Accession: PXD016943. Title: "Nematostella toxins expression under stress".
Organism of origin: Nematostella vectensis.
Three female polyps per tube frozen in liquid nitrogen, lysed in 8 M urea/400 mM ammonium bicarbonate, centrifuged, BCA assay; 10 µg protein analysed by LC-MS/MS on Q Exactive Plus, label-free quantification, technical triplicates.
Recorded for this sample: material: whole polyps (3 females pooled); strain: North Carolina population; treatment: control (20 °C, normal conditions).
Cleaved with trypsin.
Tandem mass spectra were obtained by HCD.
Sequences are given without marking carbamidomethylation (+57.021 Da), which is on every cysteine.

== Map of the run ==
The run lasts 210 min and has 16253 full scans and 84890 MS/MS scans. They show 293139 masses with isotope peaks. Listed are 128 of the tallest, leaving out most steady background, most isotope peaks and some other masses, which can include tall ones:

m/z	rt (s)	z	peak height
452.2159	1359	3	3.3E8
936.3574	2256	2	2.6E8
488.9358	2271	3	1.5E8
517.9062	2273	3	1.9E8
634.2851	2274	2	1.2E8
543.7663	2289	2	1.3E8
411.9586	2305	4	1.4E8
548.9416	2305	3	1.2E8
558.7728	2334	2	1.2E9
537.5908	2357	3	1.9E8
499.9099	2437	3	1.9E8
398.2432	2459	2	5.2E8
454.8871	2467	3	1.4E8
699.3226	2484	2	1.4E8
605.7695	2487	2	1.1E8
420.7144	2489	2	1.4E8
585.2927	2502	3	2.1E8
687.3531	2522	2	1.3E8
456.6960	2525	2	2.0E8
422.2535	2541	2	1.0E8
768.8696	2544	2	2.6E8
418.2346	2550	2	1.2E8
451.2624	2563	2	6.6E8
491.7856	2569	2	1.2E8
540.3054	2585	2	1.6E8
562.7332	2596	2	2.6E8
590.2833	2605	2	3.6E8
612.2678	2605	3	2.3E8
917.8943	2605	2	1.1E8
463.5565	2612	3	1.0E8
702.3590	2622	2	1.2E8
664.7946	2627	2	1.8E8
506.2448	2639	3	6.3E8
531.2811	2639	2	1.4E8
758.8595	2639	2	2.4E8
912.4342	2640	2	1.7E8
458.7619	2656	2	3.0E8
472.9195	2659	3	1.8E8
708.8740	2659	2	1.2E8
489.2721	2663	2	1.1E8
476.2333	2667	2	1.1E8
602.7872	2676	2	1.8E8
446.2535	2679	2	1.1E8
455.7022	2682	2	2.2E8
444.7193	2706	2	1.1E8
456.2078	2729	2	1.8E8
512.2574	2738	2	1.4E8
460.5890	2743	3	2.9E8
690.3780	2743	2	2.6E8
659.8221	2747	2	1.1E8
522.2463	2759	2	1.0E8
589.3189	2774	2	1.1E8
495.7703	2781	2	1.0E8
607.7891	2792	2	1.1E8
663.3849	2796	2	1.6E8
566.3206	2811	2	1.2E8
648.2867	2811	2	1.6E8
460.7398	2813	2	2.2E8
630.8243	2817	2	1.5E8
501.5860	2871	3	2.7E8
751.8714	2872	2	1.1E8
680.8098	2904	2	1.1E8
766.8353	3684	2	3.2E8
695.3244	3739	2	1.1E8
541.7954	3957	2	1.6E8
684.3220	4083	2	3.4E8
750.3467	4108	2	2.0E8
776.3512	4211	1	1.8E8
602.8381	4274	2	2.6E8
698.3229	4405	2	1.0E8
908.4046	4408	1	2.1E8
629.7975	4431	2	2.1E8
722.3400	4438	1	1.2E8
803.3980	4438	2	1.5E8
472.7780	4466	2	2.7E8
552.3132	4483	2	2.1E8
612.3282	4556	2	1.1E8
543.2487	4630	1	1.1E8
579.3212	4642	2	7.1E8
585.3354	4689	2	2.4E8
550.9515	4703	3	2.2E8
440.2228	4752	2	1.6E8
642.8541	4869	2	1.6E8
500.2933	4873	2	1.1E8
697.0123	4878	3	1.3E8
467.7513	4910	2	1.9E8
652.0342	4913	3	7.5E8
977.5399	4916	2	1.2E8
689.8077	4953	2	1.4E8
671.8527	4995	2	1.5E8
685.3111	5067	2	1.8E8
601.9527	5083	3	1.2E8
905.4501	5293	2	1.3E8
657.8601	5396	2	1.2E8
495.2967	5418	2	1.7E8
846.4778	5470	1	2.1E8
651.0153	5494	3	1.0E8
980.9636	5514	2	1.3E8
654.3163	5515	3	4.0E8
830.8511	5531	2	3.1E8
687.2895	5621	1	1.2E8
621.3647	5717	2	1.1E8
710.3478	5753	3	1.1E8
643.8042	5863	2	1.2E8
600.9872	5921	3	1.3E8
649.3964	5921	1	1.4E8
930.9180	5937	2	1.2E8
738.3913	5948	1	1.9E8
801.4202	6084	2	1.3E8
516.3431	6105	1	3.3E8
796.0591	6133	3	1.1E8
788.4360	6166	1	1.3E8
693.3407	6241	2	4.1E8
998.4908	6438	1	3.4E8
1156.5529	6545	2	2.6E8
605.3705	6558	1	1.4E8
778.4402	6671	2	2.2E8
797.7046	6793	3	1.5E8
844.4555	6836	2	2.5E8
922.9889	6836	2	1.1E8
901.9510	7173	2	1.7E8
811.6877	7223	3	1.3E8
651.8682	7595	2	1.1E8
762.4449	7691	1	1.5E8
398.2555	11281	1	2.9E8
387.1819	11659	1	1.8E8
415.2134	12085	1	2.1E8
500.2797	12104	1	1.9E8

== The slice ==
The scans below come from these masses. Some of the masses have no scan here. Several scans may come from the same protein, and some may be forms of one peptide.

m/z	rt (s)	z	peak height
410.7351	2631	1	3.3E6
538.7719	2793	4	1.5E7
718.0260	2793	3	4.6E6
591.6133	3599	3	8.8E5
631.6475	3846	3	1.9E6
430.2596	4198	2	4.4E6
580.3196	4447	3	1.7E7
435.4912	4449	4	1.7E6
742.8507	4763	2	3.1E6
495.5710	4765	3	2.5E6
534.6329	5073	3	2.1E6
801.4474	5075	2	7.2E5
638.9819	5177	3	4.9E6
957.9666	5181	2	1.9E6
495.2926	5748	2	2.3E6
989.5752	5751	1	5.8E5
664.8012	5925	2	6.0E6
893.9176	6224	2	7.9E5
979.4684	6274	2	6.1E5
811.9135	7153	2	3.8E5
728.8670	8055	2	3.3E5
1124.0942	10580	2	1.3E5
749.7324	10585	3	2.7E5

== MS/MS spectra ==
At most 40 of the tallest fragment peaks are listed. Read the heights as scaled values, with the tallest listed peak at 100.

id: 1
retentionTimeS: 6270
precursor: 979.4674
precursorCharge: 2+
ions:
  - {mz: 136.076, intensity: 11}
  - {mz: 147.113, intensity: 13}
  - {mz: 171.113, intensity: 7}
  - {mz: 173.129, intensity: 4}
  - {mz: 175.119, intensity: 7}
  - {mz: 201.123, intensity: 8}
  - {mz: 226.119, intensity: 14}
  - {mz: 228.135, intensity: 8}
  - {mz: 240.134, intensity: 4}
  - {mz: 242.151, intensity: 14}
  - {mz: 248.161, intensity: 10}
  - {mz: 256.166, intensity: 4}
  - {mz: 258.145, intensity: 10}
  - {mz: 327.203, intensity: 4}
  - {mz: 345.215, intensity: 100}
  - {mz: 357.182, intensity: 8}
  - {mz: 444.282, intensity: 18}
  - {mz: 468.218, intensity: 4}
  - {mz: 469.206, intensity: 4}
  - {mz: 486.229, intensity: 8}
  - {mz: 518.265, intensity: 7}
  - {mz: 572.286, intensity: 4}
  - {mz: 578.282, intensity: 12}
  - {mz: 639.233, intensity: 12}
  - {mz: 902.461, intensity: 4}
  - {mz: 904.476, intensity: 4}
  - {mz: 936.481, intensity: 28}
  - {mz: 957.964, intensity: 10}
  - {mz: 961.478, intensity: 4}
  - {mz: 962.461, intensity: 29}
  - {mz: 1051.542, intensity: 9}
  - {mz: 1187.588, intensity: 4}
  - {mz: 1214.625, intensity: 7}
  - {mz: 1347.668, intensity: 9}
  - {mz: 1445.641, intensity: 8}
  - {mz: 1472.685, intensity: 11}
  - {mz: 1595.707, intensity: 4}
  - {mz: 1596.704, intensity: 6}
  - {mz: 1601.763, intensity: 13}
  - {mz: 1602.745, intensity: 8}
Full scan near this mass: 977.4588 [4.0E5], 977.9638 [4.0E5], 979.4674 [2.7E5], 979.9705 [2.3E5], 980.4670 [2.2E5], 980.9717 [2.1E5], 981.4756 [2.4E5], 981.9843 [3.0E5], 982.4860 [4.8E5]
Peaks accounted for: y1 147.113; y2 248.161; y3 345.215; y4 444.282; y8 904.476; y9 1051.542; y10 1214.625; y12 1472.685; y13 1601.763; b3 357.182; b4 486.229; y3-H2O 327.203; b4-H2O 468.218; b4-NH3 469.206; b13-H2O 1595.707; b13-NH3 1596.704; TV-CO internal 173.129; TV internal 201.123; KE-H2O internal 240.134; KE internal 258.145; Y immonium 136.076
Match: (+43.01)-ANKEEEYFEMTVVPTK
How sure: probable, 90%

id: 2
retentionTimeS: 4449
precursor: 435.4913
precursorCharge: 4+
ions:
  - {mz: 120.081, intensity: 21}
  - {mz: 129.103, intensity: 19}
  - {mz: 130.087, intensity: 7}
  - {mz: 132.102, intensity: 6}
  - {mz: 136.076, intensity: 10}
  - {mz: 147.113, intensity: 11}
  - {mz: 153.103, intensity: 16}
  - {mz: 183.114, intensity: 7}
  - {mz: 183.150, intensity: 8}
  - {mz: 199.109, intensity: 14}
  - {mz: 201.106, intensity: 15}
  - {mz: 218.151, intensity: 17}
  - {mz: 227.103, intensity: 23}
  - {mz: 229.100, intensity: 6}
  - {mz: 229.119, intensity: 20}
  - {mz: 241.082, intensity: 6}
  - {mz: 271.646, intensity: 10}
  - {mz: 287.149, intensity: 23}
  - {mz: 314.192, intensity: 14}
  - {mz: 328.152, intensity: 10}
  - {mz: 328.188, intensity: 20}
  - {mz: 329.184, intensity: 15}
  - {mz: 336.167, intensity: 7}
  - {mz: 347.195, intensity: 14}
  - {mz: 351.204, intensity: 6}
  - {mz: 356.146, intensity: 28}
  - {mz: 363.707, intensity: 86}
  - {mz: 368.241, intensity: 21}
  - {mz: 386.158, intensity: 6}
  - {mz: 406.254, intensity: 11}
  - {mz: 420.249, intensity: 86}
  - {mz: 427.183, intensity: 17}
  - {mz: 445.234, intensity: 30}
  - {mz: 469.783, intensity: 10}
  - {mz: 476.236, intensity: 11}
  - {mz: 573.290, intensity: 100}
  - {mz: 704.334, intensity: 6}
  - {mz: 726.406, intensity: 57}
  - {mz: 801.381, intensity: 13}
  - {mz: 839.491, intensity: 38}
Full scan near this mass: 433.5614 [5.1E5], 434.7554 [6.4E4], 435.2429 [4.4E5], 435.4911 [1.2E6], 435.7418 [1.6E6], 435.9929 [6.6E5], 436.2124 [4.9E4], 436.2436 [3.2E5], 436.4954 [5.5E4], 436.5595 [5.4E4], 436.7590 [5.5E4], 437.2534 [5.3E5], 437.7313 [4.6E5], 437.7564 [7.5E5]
Peaks accounted for: y1 147.113; y2 218.151; y3 347.195; y4 476.236; y5 573.290; y5(2+) 287.149; y6 704.334; y7 801.381; b4 445.234; b5(2+) 271.646; b6(2+) 328.188; b7 726.406; b7(2+) 363.707; b8 839.491; b8(2+) 420.249; b9(2+) 469.783; y1-H2O 129.103; y1-NH3 130.087; y3-H2O 329.184; b3-H2O 328.152; PE-CO internal 199.109; PM-CO internal 201.106; PE internal 227.103; PM internal 229.100; PEE internal 356.146; PEEA internal 427.183
Match: HAHVPIAIVPMPEEAK
How sure: secure, 99%

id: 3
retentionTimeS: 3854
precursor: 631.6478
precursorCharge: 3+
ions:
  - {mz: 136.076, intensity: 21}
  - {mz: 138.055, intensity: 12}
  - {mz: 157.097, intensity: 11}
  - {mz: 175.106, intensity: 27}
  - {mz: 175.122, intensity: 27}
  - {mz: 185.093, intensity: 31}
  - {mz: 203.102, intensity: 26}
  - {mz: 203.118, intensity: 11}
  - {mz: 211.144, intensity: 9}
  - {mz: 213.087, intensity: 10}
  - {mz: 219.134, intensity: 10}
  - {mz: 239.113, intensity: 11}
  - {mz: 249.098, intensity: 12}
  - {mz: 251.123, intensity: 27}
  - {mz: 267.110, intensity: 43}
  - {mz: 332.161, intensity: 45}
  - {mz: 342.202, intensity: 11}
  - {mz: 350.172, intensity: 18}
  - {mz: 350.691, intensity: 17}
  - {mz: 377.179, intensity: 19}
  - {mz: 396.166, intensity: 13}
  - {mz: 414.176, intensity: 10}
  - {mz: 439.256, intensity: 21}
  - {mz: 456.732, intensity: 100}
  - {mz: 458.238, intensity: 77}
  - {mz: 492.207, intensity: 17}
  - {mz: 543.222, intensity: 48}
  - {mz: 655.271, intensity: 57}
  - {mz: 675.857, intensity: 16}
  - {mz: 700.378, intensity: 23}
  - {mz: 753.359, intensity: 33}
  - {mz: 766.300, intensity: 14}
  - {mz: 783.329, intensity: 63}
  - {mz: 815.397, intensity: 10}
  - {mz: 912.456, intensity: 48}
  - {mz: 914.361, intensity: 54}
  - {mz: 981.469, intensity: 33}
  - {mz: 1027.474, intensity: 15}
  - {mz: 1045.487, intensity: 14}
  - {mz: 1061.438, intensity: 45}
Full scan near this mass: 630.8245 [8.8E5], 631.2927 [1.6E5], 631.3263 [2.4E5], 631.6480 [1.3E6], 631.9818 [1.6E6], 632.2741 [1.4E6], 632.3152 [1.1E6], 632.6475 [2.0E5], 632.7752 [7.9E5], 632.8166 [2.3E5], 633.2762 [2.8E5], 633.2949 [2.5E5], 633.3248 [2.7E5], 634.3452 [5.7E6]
Peaks accounted for: y1 175.122; y4 458.238; y6 700.378; y6(2+) 350.691; y7 815.397; y8 912.456; y8(2+) 456.732; y9 1027.474; y12(2+) 675.857; b2 267.110; b3 414.176; b4 543.222; b6 753.359; b6(2+) 377.179; b8 981.469; b2-H2O 249.098; b3-H2O 396.166; a2 239.113; DP-CO internal 185.093; PL internal 211.144; DP internal 213.087; LLD internal 342.202; PLLD internal 439.256
Match: HEFEPLLDPDNKPGER
How sure: secure, 99%

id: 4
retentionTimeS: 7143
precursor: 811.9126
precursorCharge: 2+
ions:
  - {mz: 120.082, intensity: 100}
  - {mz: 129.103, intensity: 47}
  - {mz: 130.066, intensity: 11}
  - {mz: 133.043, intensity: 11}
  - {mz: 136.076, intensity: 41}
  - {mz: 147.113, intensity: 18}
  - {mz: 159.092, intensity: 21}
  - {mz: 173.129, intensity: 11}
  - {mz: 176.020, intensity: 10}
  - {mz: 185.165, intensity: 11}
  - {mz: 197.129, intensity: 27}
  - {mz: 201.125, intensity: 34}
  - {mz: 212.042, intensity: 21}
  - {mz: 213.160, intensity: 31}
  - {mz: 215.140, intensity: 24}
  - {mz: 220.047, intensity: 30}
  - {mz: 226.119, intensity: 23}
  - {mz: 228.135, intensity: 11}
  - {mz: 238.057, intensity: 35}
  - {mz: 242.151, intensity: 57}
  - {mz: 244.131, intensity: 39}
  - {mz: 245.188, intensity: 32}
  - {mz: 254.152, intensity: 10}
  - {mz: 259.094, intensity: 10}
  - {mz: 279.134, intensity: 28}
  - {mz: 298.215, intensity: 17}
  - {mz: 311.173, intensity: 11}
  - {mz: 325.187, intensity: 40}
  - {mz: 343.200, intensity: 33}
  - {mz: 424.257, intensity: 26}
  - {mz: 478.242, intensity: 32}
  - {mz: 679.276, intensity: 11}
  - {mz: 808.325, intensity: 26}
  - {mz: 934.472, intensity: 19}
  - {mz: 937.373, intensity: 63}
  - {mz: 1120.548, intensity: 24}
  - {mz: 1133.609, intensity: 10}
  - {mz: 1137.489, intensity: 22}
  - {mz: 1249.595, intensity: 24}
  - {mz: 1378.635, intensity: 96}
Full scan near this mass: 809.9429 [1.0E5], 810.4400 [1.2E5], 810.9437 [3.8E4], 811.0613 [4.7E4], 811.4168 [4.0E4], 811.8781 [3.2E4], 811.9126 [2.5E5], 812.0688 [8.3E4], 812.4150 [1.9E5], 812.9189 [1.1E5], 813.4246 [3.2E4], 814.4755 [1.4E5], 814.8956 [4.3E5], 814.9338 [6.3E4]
Peaks accounted for: y2 245.188; b3 242.151; b4 343.200; b9 934.472; b10 1120.548; b11 1249.595; b12 1378.635; b4-H2O 325.187; b5-H2O 424.257; W immonium 159.092
Match: AGITVPHEEWEEIL
How sure: probable, 90%

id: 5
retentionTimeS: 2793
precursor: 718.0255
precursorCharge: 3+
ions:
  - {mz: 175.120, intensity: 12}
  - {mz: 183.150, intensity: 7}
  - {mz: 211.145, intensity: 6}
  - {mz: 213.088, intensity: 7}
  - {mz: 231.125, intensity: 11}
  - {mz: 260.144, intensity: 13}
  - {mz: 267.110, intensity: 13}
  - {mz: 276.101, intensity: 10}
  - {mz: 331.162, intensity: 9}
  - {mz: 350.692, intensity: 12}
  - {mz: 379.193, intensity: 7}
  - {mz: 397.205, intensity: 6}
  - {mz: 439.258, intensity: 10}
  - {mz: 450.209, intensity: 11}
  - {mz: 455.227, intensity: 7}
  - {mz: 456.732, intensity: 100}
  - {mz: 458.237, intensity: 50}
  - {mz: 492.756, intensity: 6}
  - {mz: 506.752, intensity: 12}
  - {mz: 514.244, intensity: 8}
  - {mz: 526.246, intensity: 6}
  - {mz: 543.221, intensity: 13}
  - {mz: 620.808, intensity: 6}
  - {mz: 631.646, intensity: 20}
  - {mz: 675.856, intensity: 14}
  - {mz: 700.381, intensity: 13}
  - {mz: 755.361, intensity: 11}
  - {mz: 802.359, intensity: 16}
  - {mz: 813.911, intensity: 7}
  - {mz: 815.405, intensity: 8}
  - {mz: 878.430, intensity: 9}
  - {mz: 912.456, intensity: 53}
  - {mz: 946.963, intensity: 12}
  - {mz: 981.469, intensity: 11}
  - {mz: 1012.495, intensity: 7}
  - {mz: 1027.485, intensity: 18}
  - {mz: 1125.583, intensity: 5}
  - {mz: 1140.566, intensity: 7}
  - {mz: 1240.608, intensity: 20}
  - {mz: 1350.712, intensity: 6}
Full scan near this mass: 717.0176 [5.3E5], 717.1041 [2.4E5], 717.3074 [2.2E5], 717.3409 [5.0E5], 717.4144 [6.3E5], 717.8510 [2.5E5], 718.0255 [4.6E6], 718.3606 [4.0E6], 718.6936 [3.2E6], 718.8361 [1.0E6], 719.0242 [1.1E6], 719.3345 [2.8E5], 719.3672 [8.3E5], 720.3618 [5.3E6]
Compared with scan 3, this peptide measures about 259.13 Da heavier. The peaks in common include scan 3's y4, y6, y6(2+), y7, y8, y8(2+), y9 and y12(2+). Moved by the same mass, divided by the ion's charge: that scan's b2 to 526.246 (b4 here), b4 to 802.359 (b6 here), b6 to 1012.495 (b8 here), b6(2+) to 506.752 (b8(2+) here), b8 to 1240.608 (b10 here).
Peaks accounted for: y1 175.120; y4 458.237; y6 700.381; y6(2+) 350.692; y7 815.405; y8 912.456; y8(2+) 456.732; y9 1027.485; y9(2+) 514.244; y10 1140.566; y12 1350.712; y12(2+) 675.856; y14(2+) 813.911; y15(2+) 878.430; y16(2+) 946.963; y16(3+) 631.646; b2 260.144; b3 397.205; b4 526.246; b6 802.359; b7(2+) 450.209; b8 1012.495; b8(2+) 506.752; b9 1125.583; b10 1240.608; b10(2+) 620.808; b3-H2O 379.193; PL-CO internal 183.150; PL internal 211.145; DP internal 213.088; HE internal 267.110; PLLD internal 439.258; PDNK internal 455.227; HEFE internal 543.221
Match: MKHEFEPLLDPDNKPGER
How sure: secure, 99%

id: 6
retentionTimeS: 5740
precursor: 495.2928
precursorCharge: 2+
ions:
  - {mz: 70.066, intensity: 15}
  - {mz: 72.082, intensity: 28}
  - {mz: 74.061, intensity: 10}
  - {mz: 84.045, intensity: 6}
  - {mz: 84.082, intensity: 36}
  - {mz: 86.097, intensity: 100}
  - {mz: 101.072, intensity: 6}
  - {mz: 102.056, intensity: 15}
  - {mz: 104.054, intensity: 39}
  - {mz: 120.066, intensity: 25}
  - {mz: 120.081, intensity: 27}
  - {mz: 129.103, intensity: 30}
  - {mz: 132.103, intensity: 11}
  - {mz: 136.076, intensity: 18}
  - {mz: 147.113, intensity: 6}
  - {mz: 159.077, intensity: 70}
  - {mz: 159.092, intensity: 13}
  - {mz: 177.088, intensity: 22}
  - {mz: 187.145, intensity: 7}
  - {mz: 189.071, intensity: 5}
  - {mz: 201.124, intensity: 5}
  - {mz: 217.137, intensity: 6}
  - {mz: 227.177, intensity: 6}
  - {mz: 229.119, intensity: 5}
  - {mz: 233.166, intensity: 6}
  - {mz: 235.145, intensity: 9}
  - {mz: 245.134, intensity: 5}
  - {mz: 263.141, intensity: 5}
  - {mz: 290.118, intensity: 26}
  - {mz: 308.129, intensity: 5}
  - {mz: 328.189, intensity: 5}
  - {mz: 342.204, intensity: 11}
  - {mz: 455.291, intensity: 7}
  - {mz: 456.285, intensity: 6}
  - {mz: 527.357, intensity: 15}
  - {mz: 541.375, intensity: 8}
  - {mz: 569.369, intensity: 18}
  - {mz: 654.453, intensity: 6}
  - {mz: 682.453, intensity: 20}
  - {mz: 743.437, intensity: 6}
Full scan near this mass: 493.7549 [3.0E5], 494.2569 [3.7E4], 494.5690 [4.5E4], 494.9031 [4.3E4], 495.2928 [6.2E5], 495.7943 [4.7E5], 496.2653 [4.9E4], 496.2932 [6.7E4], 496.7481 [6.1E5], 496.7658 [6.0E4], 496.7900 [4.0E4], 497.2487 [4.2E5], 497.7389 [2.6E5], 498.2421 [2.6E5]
Peaks accounted for: y1 120.066; y2 177.088; y3 308.129; b4 456.285; b5 569.369; b6 682.453; y1-H2O 102.056; y2-H2O 159.077; y3-H2O 290.118; a5 541.375; MG internal 189.071; DL-CO internal 201.124; IM-CO internal 217.137; LI internal 227.177; DL internal 229.119; IM internal 245.134; VDL internal 328.189; DLI internal 342.204; DLII internal 455.291; V immonium 72.082; T immonium 74.061; K-NH3 immonium 84.082; L/I immonium 86.097; M immonium 104.054
Match: KVDLIIMGT
How sure: secure, 99%

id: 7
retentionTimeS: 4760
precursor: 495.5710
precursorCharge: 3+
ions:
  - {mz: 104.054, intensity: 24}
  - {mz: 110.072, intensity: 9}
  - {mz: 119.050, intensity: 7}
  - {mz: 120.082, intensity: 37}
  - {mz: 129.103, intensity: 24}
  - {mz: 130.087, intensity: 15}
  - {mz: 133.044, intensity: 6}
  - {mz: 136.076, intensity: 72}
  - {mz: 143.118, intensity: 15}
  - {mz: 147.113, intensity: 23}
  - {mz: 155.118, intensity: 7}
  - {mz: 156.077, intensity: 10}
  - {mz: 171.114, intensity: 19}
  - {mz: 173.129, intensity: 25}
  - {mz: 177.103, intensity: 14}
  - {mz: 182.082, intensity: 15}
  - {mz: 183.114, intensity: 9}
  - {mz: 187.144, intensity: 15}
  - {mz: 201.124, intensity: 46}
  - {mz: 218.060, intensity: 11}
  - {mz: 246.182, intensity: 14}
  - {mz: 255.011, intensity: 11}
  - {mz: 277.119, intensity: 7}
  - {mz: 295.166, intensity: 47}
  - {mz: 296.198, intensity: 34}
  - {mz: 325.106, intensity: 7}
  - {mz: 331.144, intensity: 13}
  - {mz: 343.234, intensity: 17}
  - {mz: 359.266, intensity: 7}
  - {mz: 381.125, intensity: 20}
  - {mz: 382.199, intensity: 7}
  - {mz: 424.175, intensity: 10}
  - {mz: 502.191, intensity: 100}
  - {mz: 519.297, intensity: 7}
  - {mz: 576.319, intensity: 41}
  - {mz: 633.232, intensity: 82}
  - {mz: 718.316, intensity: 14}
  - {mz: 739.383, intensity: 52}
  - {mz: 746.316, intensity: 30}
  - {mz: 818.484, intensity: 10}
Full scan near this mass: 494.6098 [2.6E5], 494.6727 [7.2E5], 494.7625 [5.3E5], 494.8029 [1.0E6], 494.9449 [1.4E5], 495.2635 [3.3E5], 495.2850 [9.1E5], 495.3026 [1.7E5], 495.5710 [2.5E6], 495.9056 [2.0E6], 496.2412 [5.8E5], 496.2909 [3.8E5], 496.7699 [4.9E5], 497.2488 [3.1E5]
Peaks accounted for: y1 147.113; y2 246.182; y3 359.266; y4 519.297; y5 576.319; y6 739.383; b4 502.191; b5 633.232; b6 746.316; y1-H2O 129.103; y1-NH3 130.087; GC internal 218.060; GCI internal 331.144; YGC internal 381.125; M immonium 104.054; C(cam) immonium 133.044; Y immonium 136.076
Match: RDDDMLYGCIVK
How sure: secure, 99%

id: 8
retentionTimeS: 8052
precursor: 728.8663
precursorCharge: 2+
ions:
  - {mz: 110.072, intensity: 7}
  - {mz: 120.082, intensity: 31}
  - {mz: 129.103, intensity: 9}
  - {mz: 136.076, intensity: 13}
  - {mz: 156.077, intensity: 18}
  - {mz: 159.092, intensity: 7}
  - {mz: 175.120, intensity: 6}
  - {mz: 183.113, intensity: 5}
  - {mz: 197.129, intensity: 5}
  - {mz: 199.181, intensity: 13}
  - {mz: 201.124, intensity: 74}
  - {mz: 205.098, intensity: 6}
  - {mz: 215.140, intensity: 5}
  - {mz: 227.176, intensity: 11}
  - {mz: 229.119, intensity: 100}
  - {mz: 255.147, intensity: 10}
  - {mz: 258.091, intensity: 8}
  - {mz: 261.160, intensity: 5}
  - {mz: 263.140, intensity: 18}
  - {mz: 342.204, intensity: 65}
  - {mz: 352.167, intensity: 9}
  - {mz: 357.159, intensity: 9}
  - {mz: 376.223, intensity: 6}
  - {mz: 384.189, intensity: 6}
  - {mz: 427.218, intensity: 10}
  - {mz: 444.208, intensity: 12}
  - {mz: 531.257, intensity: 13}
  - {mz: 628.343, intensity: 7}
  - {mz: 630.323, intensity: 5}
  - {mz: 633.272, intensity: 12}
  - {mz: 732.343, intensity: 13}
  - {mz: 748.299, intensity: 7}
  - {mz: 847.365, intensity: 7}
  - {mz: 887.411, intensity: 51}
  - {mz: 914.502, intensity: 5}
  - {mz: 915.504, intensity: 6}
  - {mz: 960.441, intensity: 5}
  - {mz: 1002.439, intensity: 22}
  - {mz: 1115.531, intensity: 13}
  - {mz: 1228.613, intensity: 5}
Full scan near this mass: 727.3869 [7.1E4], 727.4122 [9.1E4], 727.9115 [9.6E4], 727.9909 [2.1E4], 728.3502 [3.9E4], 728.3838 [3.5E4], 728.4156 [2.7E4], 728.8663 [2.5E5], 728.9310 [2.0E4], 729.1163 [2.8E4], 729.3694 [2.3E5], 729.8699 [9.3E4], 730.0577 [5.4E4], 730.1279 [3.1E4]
Peaks accounted for: y1 156.077; y2 255.147; y3 384.189; y4 531.257; y5 630.323; y7 887.411; y7(2+) 444.208; y8 1002.439; y9 1115.531; y10 1228.613; b2 229.119; b3 342.204; a2 201.124; LL-CO internal 199.181; LL internal 227.176; PC internal 258.091; PCV internal 357.159; PCVFE internal 633.272; PCVFEV internal 732.343; H immonium 110.072; F immonium 120.082
Match: DLLLDPCVFEVH
How sure: secure, 99%

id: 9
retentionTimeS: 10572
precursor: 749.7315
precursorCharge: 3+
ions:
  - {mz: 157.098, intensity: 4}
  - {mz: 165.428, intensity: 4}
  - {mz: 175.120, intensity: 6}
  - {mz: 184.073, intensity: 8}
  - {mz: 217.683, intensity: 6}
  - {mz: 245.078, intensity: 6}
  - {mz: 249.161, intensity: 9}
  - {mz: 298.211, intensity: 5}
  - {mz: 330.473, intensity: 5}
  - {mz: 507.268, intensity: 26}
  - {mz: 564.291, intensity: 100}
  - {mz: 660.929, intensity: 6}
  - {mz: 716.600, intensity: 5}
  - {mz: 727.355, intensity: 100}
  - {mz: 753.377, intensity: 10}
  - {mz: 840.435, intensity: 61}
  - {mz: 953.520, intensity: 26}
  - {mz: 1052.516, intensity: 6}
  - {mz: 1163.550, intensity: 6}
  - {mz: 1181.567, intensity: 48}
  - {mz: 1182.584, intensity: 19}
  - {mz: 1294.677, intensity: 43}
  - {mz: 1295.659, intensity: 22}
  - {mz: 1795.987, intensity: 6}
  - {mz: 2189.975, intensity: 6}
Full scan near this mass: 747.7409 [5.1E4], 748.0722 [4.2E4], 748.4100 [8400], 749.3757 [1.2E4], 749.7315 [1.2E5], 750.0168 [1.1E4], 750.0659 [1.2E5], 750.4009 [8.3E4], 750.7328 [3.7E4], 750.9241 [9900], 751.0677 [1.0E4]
Peaks accounted for: y1 175.120; y4 507.268; y5 564.291; y6 727.355; y7 840.435; y8 953.520; b7 753.377; b10 1052.516; b11 1181.567; b11-H2O 1163.550; DE internal 245.078
Match: IGENPLELADELILYGFANR
How sure: probable, 90%

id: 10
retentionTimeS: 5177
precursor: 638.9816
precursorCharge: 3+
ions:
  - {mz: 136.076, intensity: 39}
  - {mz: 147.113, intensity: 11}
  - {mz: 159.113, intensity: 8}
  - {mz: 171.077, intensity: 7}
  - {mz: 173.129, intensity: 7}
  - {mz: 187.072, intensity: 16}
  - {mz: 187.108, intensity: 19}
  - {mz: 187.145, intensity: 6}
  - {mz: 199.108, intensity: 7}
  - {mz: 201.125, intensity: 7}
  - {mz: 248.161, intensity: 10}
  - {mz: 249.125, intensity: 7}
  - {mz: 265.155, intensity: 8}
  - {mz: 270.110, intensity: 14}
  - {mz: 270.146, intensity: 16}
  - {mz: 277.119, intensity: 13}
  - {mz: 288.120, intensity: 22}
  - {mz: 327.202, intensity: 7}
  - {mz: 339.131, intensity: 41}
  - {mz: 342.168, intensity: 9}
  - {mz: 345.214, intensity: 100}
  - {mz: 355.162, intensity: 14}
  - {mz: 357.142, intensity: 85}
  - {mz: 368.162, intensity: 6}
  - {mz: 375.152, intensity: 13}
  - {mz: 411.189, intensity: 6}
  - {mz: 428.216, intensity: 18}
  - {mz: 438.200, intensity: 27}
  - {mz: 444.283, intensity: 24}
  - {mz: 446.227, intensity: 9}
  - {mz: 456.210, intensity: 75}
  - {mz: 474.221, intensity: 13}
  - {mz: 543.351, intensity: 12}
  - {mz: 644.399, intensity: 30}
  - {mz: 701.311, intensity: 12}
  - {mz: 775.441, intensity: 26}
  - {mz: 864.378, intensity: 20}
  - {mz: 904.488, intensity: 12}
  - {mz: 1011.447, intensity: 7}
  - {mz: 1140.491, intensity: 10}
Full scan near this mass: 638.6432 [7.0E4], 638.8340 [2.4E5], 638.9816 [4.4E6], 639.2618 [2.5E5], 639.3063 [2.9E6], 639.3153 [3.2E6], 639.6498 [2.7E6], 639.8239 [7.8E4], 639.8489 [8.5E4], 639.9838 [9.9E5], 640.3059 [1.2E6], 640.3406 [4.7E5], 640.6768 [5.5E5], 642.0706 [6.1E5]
Relative to scan 1, the neutral mass is about 43.00 Da lighter. The peaks in common include that scan's y1, y2, y3, y4 and y8.
Peaks accounted for: y1 147.113; y2 248.161; y3 345.214; y4 444.283; y5 543.351; y6 644.399; y7 775.441; y8 904.488; b6 701.311; b7 864.378; b8 1011.447; b9 1140.491; y3-H2O 327.202; TV-CO internal 173.129; PT internal 199.108; TV internal 201.125; FE-CO internal 249.125; FE internal 277.119; Y immonium 136.076
Match: ANKEEEYFEMTVVPTK
How sure: secure, 99%

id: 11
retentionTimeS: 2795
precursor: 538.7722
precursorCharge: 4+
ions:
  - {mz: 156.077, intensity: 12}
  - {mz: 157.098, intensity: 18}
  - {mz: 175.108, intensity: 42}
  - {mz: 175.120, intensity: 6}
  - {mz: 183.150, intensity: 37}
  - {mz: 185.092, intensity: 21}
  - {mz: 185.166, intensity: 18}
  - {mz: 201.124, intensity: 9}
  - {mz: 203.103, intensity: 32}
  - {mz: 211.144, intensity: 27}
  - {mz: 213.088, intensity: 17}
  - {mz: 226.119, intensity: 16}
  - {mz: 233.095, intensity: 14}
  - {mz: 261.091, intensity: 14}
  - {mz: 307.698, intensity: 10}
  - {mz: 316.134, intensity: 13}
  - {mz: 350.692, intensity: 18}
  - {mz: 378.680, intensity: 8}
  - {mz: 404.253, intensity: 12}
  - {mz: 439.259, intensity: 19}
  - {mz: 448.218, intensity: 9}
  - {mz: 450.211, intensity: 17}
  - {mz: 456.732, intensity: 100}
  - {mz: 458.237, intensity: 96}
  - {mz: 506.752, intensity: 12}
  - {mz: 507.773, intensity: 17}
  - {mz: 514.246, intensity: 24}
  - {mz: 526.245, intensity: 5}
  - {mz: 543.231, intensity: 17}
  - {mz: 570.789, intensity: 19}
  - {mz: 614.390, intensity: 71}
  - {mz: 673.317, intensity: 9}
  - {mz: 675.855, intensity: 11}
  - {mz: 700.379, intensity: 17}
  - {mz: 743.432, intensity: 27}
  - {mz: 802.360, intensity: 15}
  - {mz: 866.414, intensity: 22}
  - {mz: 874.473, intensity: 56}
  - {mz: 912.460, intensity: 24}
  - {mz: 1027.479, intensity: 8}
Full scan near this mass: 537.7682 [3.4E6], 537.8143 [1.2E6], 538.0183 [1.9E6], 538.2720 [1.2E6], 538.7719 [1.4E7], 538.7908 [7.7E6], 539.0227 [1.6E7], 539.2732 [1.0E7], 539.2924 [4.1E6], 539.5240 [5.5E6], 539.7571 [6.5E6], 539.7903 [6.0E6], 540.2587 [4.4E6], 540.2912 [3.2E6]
Same neutral mass as scan 5, in a different charge state and at about the same time. Shared peaks include that scan's y4, y6, y6(2+), y8, y8(2+), y9, y9(2+) and y12(2+).
Peaks accounted for: y1 175.120; y4 458.237; y6 700.379; y6(2+) 350.692; y8 912.460; y8(2+) 456.732; y9 1027.479; y9(2+) 514.246; y10(2+) 570.789; y12(2+) 675.855; b4 526.245; b5 673.317; b6 802.360; b7(2+) 450.211; b8(2+) 506.752; y8-NH3(2+) 448.218; PL-CO internal 183.150; DP-CO internal 185.092; PL internal 211.144; DP internal 213.088; PLLD internal 439.259
Match: MKHEFEPLLDPDNKPGER
How sure: secure, 99%

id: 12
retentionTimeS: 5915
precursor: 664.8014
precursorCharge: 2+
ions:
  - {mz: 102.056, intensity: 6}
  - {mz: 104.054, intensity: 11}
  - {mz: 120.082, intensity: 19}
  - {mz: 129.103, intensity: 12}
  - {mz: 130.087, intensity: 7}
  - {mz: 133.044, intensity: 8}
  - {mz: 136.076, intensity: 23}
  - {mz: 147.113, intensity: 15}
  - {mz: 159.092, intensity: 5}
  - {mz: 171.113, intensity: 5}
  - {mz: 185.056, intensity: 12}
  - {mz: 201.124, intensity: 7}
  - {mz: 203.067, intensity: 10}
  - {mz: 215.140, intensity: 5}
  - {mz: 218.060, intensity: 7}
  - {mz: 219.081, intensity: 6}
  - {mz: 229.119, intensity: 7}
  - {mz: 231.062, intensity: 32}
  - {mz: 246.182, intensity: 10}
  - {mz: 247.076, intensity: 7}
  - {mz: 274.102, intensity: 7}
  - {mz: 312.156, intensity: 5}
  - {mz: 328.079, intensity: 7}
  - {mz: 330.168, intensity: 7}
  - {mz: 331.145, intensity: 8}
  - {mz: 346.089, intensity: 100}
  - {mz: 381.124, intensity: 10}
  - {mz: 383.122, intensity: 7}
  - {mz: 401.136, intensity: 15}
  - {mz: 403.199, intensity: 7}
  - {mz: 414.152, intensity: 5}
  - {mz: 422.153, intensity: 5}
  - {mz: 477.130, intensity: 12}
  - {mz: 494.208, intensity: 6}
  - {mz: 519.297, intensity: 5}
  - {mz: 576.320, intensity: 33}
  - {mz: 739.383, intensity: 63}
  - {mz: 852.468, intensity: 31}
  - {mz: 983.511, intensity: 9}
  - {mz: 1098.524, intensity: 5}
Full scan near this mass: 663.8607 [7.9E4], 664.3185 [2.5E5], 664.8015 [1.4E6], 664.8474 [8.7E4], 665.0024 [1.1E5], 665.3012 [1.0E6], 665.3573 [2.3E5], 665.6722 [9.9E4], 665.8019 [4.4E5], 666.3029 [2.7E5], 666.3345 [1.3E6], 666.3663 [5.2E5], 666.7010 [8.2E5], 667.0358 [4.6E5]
Relative to scan 7, the neutral mass is about 156.10 Da lighter. The peaks in common include scan 7's y1, y2, y4, y5 and y6. Shifted by that mass: that scan's b4 to 346.089 (b3 here), b5 to 477.130 (b4 here).
Peaks accounted for: y1 147.113; y2 246.182; y4 519.297; y5 576.320; y6 739.383; y7 852.468; y8 983.511; b2 231.062; b3 346.089; b4 477.130; y1-H2O 129.103; y1-NH3 130.087; b3-H2O 328.079; a2 203.067; GC internal 218.060; DM-CO internal 219.081; DM internal 247.076; GCI internal 331.145; YGC internal 381.124; LYGC internal 494.208; M immonium 104.054; C(cam) immonium 133.044; Y immonium 136.076
Match: DDDMLYGCIVK
How sure: secure, 99%

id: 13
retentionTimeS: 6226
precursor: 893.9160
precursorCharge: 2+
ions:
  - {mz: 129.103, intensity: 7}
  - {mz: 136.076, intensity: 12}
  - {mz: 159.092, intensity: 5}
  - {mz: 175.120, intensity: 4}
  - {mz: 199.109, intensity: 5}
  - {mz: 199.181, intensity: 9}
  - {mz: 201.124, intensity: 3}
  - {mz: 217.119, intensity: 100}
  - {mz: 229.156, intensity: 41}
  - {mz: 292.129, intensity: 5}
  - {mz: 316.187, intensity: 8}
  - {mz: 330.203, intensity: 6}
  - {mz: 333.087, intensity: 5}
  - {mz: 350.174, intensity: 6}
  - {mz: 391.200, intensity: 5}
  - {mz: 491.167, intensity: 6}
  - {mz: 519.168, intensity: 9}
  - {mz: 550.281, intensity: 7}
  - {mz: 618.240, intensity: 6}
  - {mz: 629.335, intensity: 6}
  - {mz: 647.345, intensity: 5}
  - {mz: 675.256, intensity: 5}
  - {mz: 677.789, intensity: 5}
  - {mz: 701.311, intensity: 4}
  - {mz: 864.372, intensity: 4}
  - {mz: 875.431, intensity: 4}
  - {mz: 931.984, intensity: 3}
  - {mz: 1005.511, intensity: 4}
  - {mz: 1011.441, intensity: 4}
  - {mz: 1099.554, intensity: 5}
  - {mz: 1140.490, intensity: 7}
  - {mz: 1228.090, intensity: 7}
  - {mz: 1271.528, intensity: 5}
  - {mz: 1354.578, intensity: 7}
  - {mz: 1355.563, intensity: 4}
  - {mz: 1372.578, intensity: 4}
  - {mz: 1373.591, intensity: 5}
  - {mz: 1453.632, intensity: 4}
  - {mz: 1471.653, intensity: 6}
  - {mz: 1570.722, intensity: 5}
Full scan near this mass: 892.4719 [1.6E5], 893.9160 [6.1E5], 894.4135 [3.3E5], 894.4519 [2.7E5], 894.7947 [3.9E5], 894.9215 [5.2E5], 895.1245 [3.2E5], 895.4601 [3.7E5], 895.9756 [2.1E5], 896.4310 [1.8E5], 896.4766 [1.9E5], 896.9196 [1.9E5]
Compared with scan 10, the neutral mass is about 128.11 Da lighter. Shared peaks include scan 10's b6, b7, b8 and b9. Shifted by that mass: that scan's y7 to 647.345 (y6 here).
Peaks accounted for: y2 217.119; y3 316.187; y6 647.345; b6 701.311; b7 864.372; b8 1011.441; b9 1140.490; b10 1271.528; b11 1372.578; b12 1471.653; b13 1570.722; y2-H2O 199.109; y6-H2O 629.335; b11-H2O(2+) 677.789; b12-H2O 1453.632; TV internal 201.124; Y immonium 136.076; b11 isotope 1373.591
Match: ANKEEEYFEMTVVPT
How sure: secure, 99%

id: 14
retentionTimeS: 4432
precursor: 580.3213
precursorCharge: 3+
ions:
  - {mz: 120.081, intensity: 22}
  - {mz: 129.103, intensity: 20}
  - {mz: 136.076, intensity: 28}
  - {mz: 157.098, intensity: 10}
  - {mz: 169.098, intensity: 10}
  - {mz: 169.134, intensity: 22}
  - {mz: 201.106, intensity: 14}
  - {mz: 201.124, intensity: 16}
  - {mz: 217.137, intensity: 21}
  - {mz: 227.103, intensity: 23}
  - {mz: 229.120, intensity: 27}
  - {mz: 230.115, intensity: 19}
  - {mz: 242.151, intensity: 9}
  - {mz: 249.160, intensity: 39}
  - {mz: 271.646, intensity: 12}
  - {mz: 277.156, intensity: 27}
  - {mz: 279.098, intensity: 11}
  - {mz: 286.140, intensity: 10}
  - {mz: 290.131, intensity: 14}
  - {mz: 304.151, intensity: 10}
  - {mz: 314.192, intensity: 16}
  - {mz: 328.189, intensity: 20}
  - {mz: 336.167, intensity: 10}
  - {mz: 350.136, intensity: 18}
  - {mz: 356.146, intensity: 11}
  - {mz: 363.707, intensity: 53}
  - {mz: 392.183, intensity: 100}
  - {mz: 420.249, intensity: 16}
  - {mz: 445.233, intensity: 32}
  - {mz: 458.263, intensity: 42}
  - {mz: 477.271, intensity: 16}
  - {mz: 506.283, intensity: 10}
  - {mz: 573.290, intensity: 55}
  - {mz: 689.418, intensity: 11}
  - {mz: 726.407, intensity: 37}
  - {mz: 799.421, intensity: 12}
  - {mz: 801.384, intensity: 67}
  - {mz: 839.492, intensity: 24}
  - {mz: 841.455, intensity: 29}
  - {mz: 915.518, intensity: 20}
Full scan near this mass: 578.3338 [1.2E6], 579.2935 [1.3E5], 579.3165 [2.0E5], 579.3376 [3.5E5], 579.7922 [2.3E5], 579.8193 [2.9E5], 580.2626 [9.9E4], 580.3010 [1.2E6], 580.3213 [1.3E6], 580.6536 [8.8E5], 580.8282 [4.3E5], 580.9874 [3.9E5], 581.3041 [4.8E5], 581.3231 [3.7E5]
Same neutral mass as scan 2, at another charge and at about the same time. The peaks in common include scan 2's b5(2+), b6(2+), b7, b7(2+), b8, b8(2+), y5 and y7.
Peaks accounted for: y5 573.290; y7 801.384; b4 445.233; b5(2+) 271.646; b6(2+) 328.189; b7 726.407; b7(2+) 363.707; b8 839.492; b8(2+) 420.249; y1-H2O 129.103; y2-NH3 201.124; PE internal 227.103; PEE internal 356.146
Match: HAHVPIAIVPMPEEAK
How sure: probable, 90%

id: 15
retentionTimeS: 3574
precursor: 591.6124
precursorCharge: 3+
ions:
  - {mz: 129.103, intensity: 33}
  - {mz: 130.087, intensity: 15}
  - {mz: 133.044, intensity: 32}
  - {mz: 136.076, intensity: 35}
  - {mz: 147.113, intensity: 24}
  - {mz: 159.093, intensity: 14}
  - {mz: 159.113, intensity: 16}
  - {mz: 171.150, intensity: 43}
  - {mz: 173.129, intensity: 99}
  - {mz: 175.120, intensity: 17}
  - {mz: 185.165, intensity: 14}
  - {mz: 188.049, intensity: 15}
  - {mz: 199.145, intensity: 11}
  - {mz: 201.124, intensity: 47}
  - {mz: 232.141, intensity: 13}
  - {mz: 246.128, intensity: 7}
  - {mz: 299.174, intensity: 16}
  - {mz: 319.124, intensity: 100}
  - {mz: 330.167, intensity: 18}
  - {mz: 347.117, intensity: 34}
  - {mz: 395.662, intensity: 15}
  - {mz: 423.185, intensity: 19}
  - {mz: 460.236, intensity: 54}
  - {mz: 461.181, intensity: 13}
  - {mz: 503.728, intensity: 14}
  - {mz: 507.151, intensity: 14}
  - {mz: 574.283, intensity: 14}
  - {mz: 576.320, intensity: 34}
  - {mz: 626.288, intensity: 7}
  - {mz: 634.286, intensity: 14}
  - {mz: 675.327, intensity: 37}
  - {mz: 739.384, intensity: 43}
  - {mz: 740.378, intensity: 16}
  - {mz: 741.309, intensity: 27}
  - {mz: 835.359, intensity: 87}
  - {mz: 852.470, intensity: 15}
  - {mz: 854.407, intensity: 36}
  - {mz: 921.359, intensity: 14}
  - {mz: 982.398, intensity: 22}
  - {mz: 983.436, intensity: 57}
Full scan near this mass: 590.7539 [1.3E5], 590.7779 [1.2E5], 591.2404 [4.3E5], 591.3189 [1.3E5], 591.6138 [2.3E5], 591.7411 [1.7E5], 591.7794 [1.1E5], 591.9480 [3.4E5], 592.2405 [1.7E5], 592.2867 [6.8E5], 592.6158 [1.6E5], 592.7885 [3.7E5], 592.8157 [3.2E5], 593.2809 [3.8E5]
Relative to scan 7, the neutral mass is about 288.12 Da heavier. Recurring here: scan 7's y1, y5 and y6. Shifted by that mass: scan 7's b5 to 921.359 (b7 here).
Peaks accounted for: y1 147.113; y5 576.320; y6 739.384; y7 852.470; b6(2+) 395.662; b7 921.359; b7(2+) 461.181; y1-H2O 129.103; y1-NH3 130.087; a1 133.044; Y immonium 136.076
Match: CKRDDDMLYGCIVK
How sure: probable, 90%

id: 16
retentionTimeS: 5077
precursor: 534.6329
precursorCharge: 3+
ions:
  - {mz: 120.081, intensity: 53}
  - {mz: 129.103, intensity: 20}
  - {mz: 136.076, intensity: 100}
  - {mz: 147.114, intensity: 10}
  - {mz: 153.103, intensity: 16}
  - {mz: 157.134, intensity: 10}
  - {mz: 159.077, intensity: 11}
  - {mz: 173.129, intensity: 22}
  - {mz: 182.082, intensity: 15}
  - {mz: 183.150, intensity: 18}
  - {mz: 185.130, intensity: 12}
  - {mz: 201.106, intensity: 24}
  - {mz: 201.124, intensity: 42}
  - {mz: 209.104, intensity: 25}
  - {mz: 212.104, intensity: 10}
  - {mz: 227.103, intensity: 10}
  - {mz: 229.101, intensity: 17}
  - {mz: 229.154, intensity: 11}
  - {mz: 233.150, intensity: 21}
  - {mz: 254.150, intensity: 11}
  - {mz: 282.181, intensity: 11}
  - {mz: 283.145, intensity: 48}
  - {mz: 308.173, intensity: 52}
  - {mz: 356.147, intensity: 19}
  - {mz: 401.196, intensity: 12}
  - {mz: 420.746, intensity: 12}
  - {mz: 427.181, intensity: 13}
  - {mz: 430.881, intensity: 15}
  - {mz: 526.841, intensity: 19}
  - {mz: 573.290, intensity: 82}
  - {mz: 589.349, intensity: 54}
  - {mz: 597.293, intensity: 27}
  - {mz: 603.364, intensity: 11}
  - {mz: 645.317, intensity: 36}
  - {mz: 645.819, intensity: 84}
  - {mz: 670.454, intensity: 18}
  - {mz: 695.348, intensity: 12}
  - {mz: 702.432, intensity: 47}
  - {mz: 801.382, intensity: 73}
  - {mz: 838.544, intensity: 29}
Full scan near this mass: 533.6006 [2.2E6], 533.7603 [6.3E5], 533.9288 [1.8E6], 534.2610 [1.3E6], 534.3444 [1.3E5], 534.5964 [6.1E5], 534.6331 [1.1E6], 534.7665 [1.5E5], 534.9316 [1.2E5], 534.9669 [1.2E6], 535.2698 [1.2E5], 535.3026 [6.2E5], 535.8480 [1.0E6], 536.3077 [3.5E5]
Against scan 2, the neutral mass is about 137.06 Da lighter. Shared peaks include scan 2's y1, y5 and y7. Moved by the same mass: scan 2's b4 to 308.173 (b3 here), b7 to 589.349 (b6 here), b8 to 702.432 (b7 here).
Peaks accounted for: y1 147.114; y5 573.290; y7 801.382; y7(2+) 401.196; b2 209.104; b3 308.173; b6 589.349; b7 702.432; y1-H2O 129.103; y2-NH3 201.124; PIA internal 282.181; PEE internal 356.147; PEEA internal 427.181
Match: AHVPIAIVPMPEEAK
How sure: secure, 99%

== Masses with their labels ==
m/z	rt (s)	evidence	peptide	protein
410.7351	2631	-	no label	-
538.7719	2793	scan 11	MKHEFEPLLDPDNKPGER	UspA domain-containing protein (A7S1B4)
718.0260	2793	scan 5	MKHEFEPLLDPDNKPGER	UspA domain-containing protein (A7S1B4)
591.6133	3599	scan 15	CKRDDDMLYGCIVK	UspA domain-containing protein (A7S1B4)
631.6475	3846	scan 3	HEFEPLLDPDNKPGER	UspA domain-containing protein (A7S1B4)
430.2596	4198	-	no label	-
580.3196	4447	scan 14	HAHVPIAIVPMPEEAK	UspA domain-containing protein (A7S1B4)
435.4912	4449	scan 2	HAHVPIAIVPMPEEAK	UspA domain-containing protein (A7S1B4)
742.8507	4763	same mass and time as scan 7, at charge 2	RDDDMLYGCIVK	UspA domain-containing protein (A7S1B4)
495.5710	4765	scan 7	RDDDMLYGCIVK	UspA domain-containing protein (A7S1B4)
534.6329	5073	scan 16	AHVPIAIVPMPEEAK	UspA domain-containing protein (A7S1B4)
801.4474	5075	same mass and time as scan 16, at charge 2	AHVPIAIVPMPEEAK	UspA domain-containing protein (A7S1B4)
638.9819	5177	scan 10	ANKEEEYFEMTVVPTK	UspA domain-containing protein (A7S1B4)
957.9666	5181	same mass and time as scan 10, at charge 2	ANKEEEYFEMTVVPTK	UspA domain-containing protein (A7S1B4)
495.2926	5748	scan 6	KVDLIIMGT	UspA domain-containing protein (A7S1B4)
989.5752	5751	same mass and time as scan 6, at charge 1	KVDLIIMGT	UspA domain-containing protein (A7S1B4)
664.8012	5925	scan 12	DDDMLYGCIVK	UspA domain-containing protein (A7S1B4)
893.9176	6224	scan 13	ANKEEEYFEMTVVPT	UspA domain-containing protein (A7S1B4)
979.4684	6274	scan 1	(+43.01)-ANKEEEYFEMTVVPTK	UspA domain-containing protein (A7S1B4)
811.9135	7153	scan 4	AGITVPHEEWEEIL	UspA domain-containing protein (A7S1B4)
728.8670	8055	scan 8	DLLLDPCVFEVH	Nuclear receptor-binding protein homolog (A7SJJ9)
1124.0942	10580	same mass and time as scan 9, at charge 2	IGENPLELADELILYGFANR	Nuclear receptor-binding protein homolog (A7SJJ9)
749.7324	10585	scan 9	IGENPLELADELILYGFANR	Nuclear receptor-binding protein homolog (A7SJJ9)

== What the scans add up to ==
- Scans 1, 2, 3, 4, 5, 6, 7, 10, 11, 12, 13, 14, 15 and 16: 11 peptides of UspA domain-containing protein (NEMVEDRAFT_v1g242155, A7S1B4). These scans cover residues 26-39, 51-64, 71-104, 113-121 and 142-157 of its 157 residues.
- Scans 8 and 9: 2 peptides of Nuclear receptor-binding protein homolog (NEMVEDRAFT_v1g237308, A7SJJ9). These scans cover residues 292-303 and 448-467 of its 482 residues.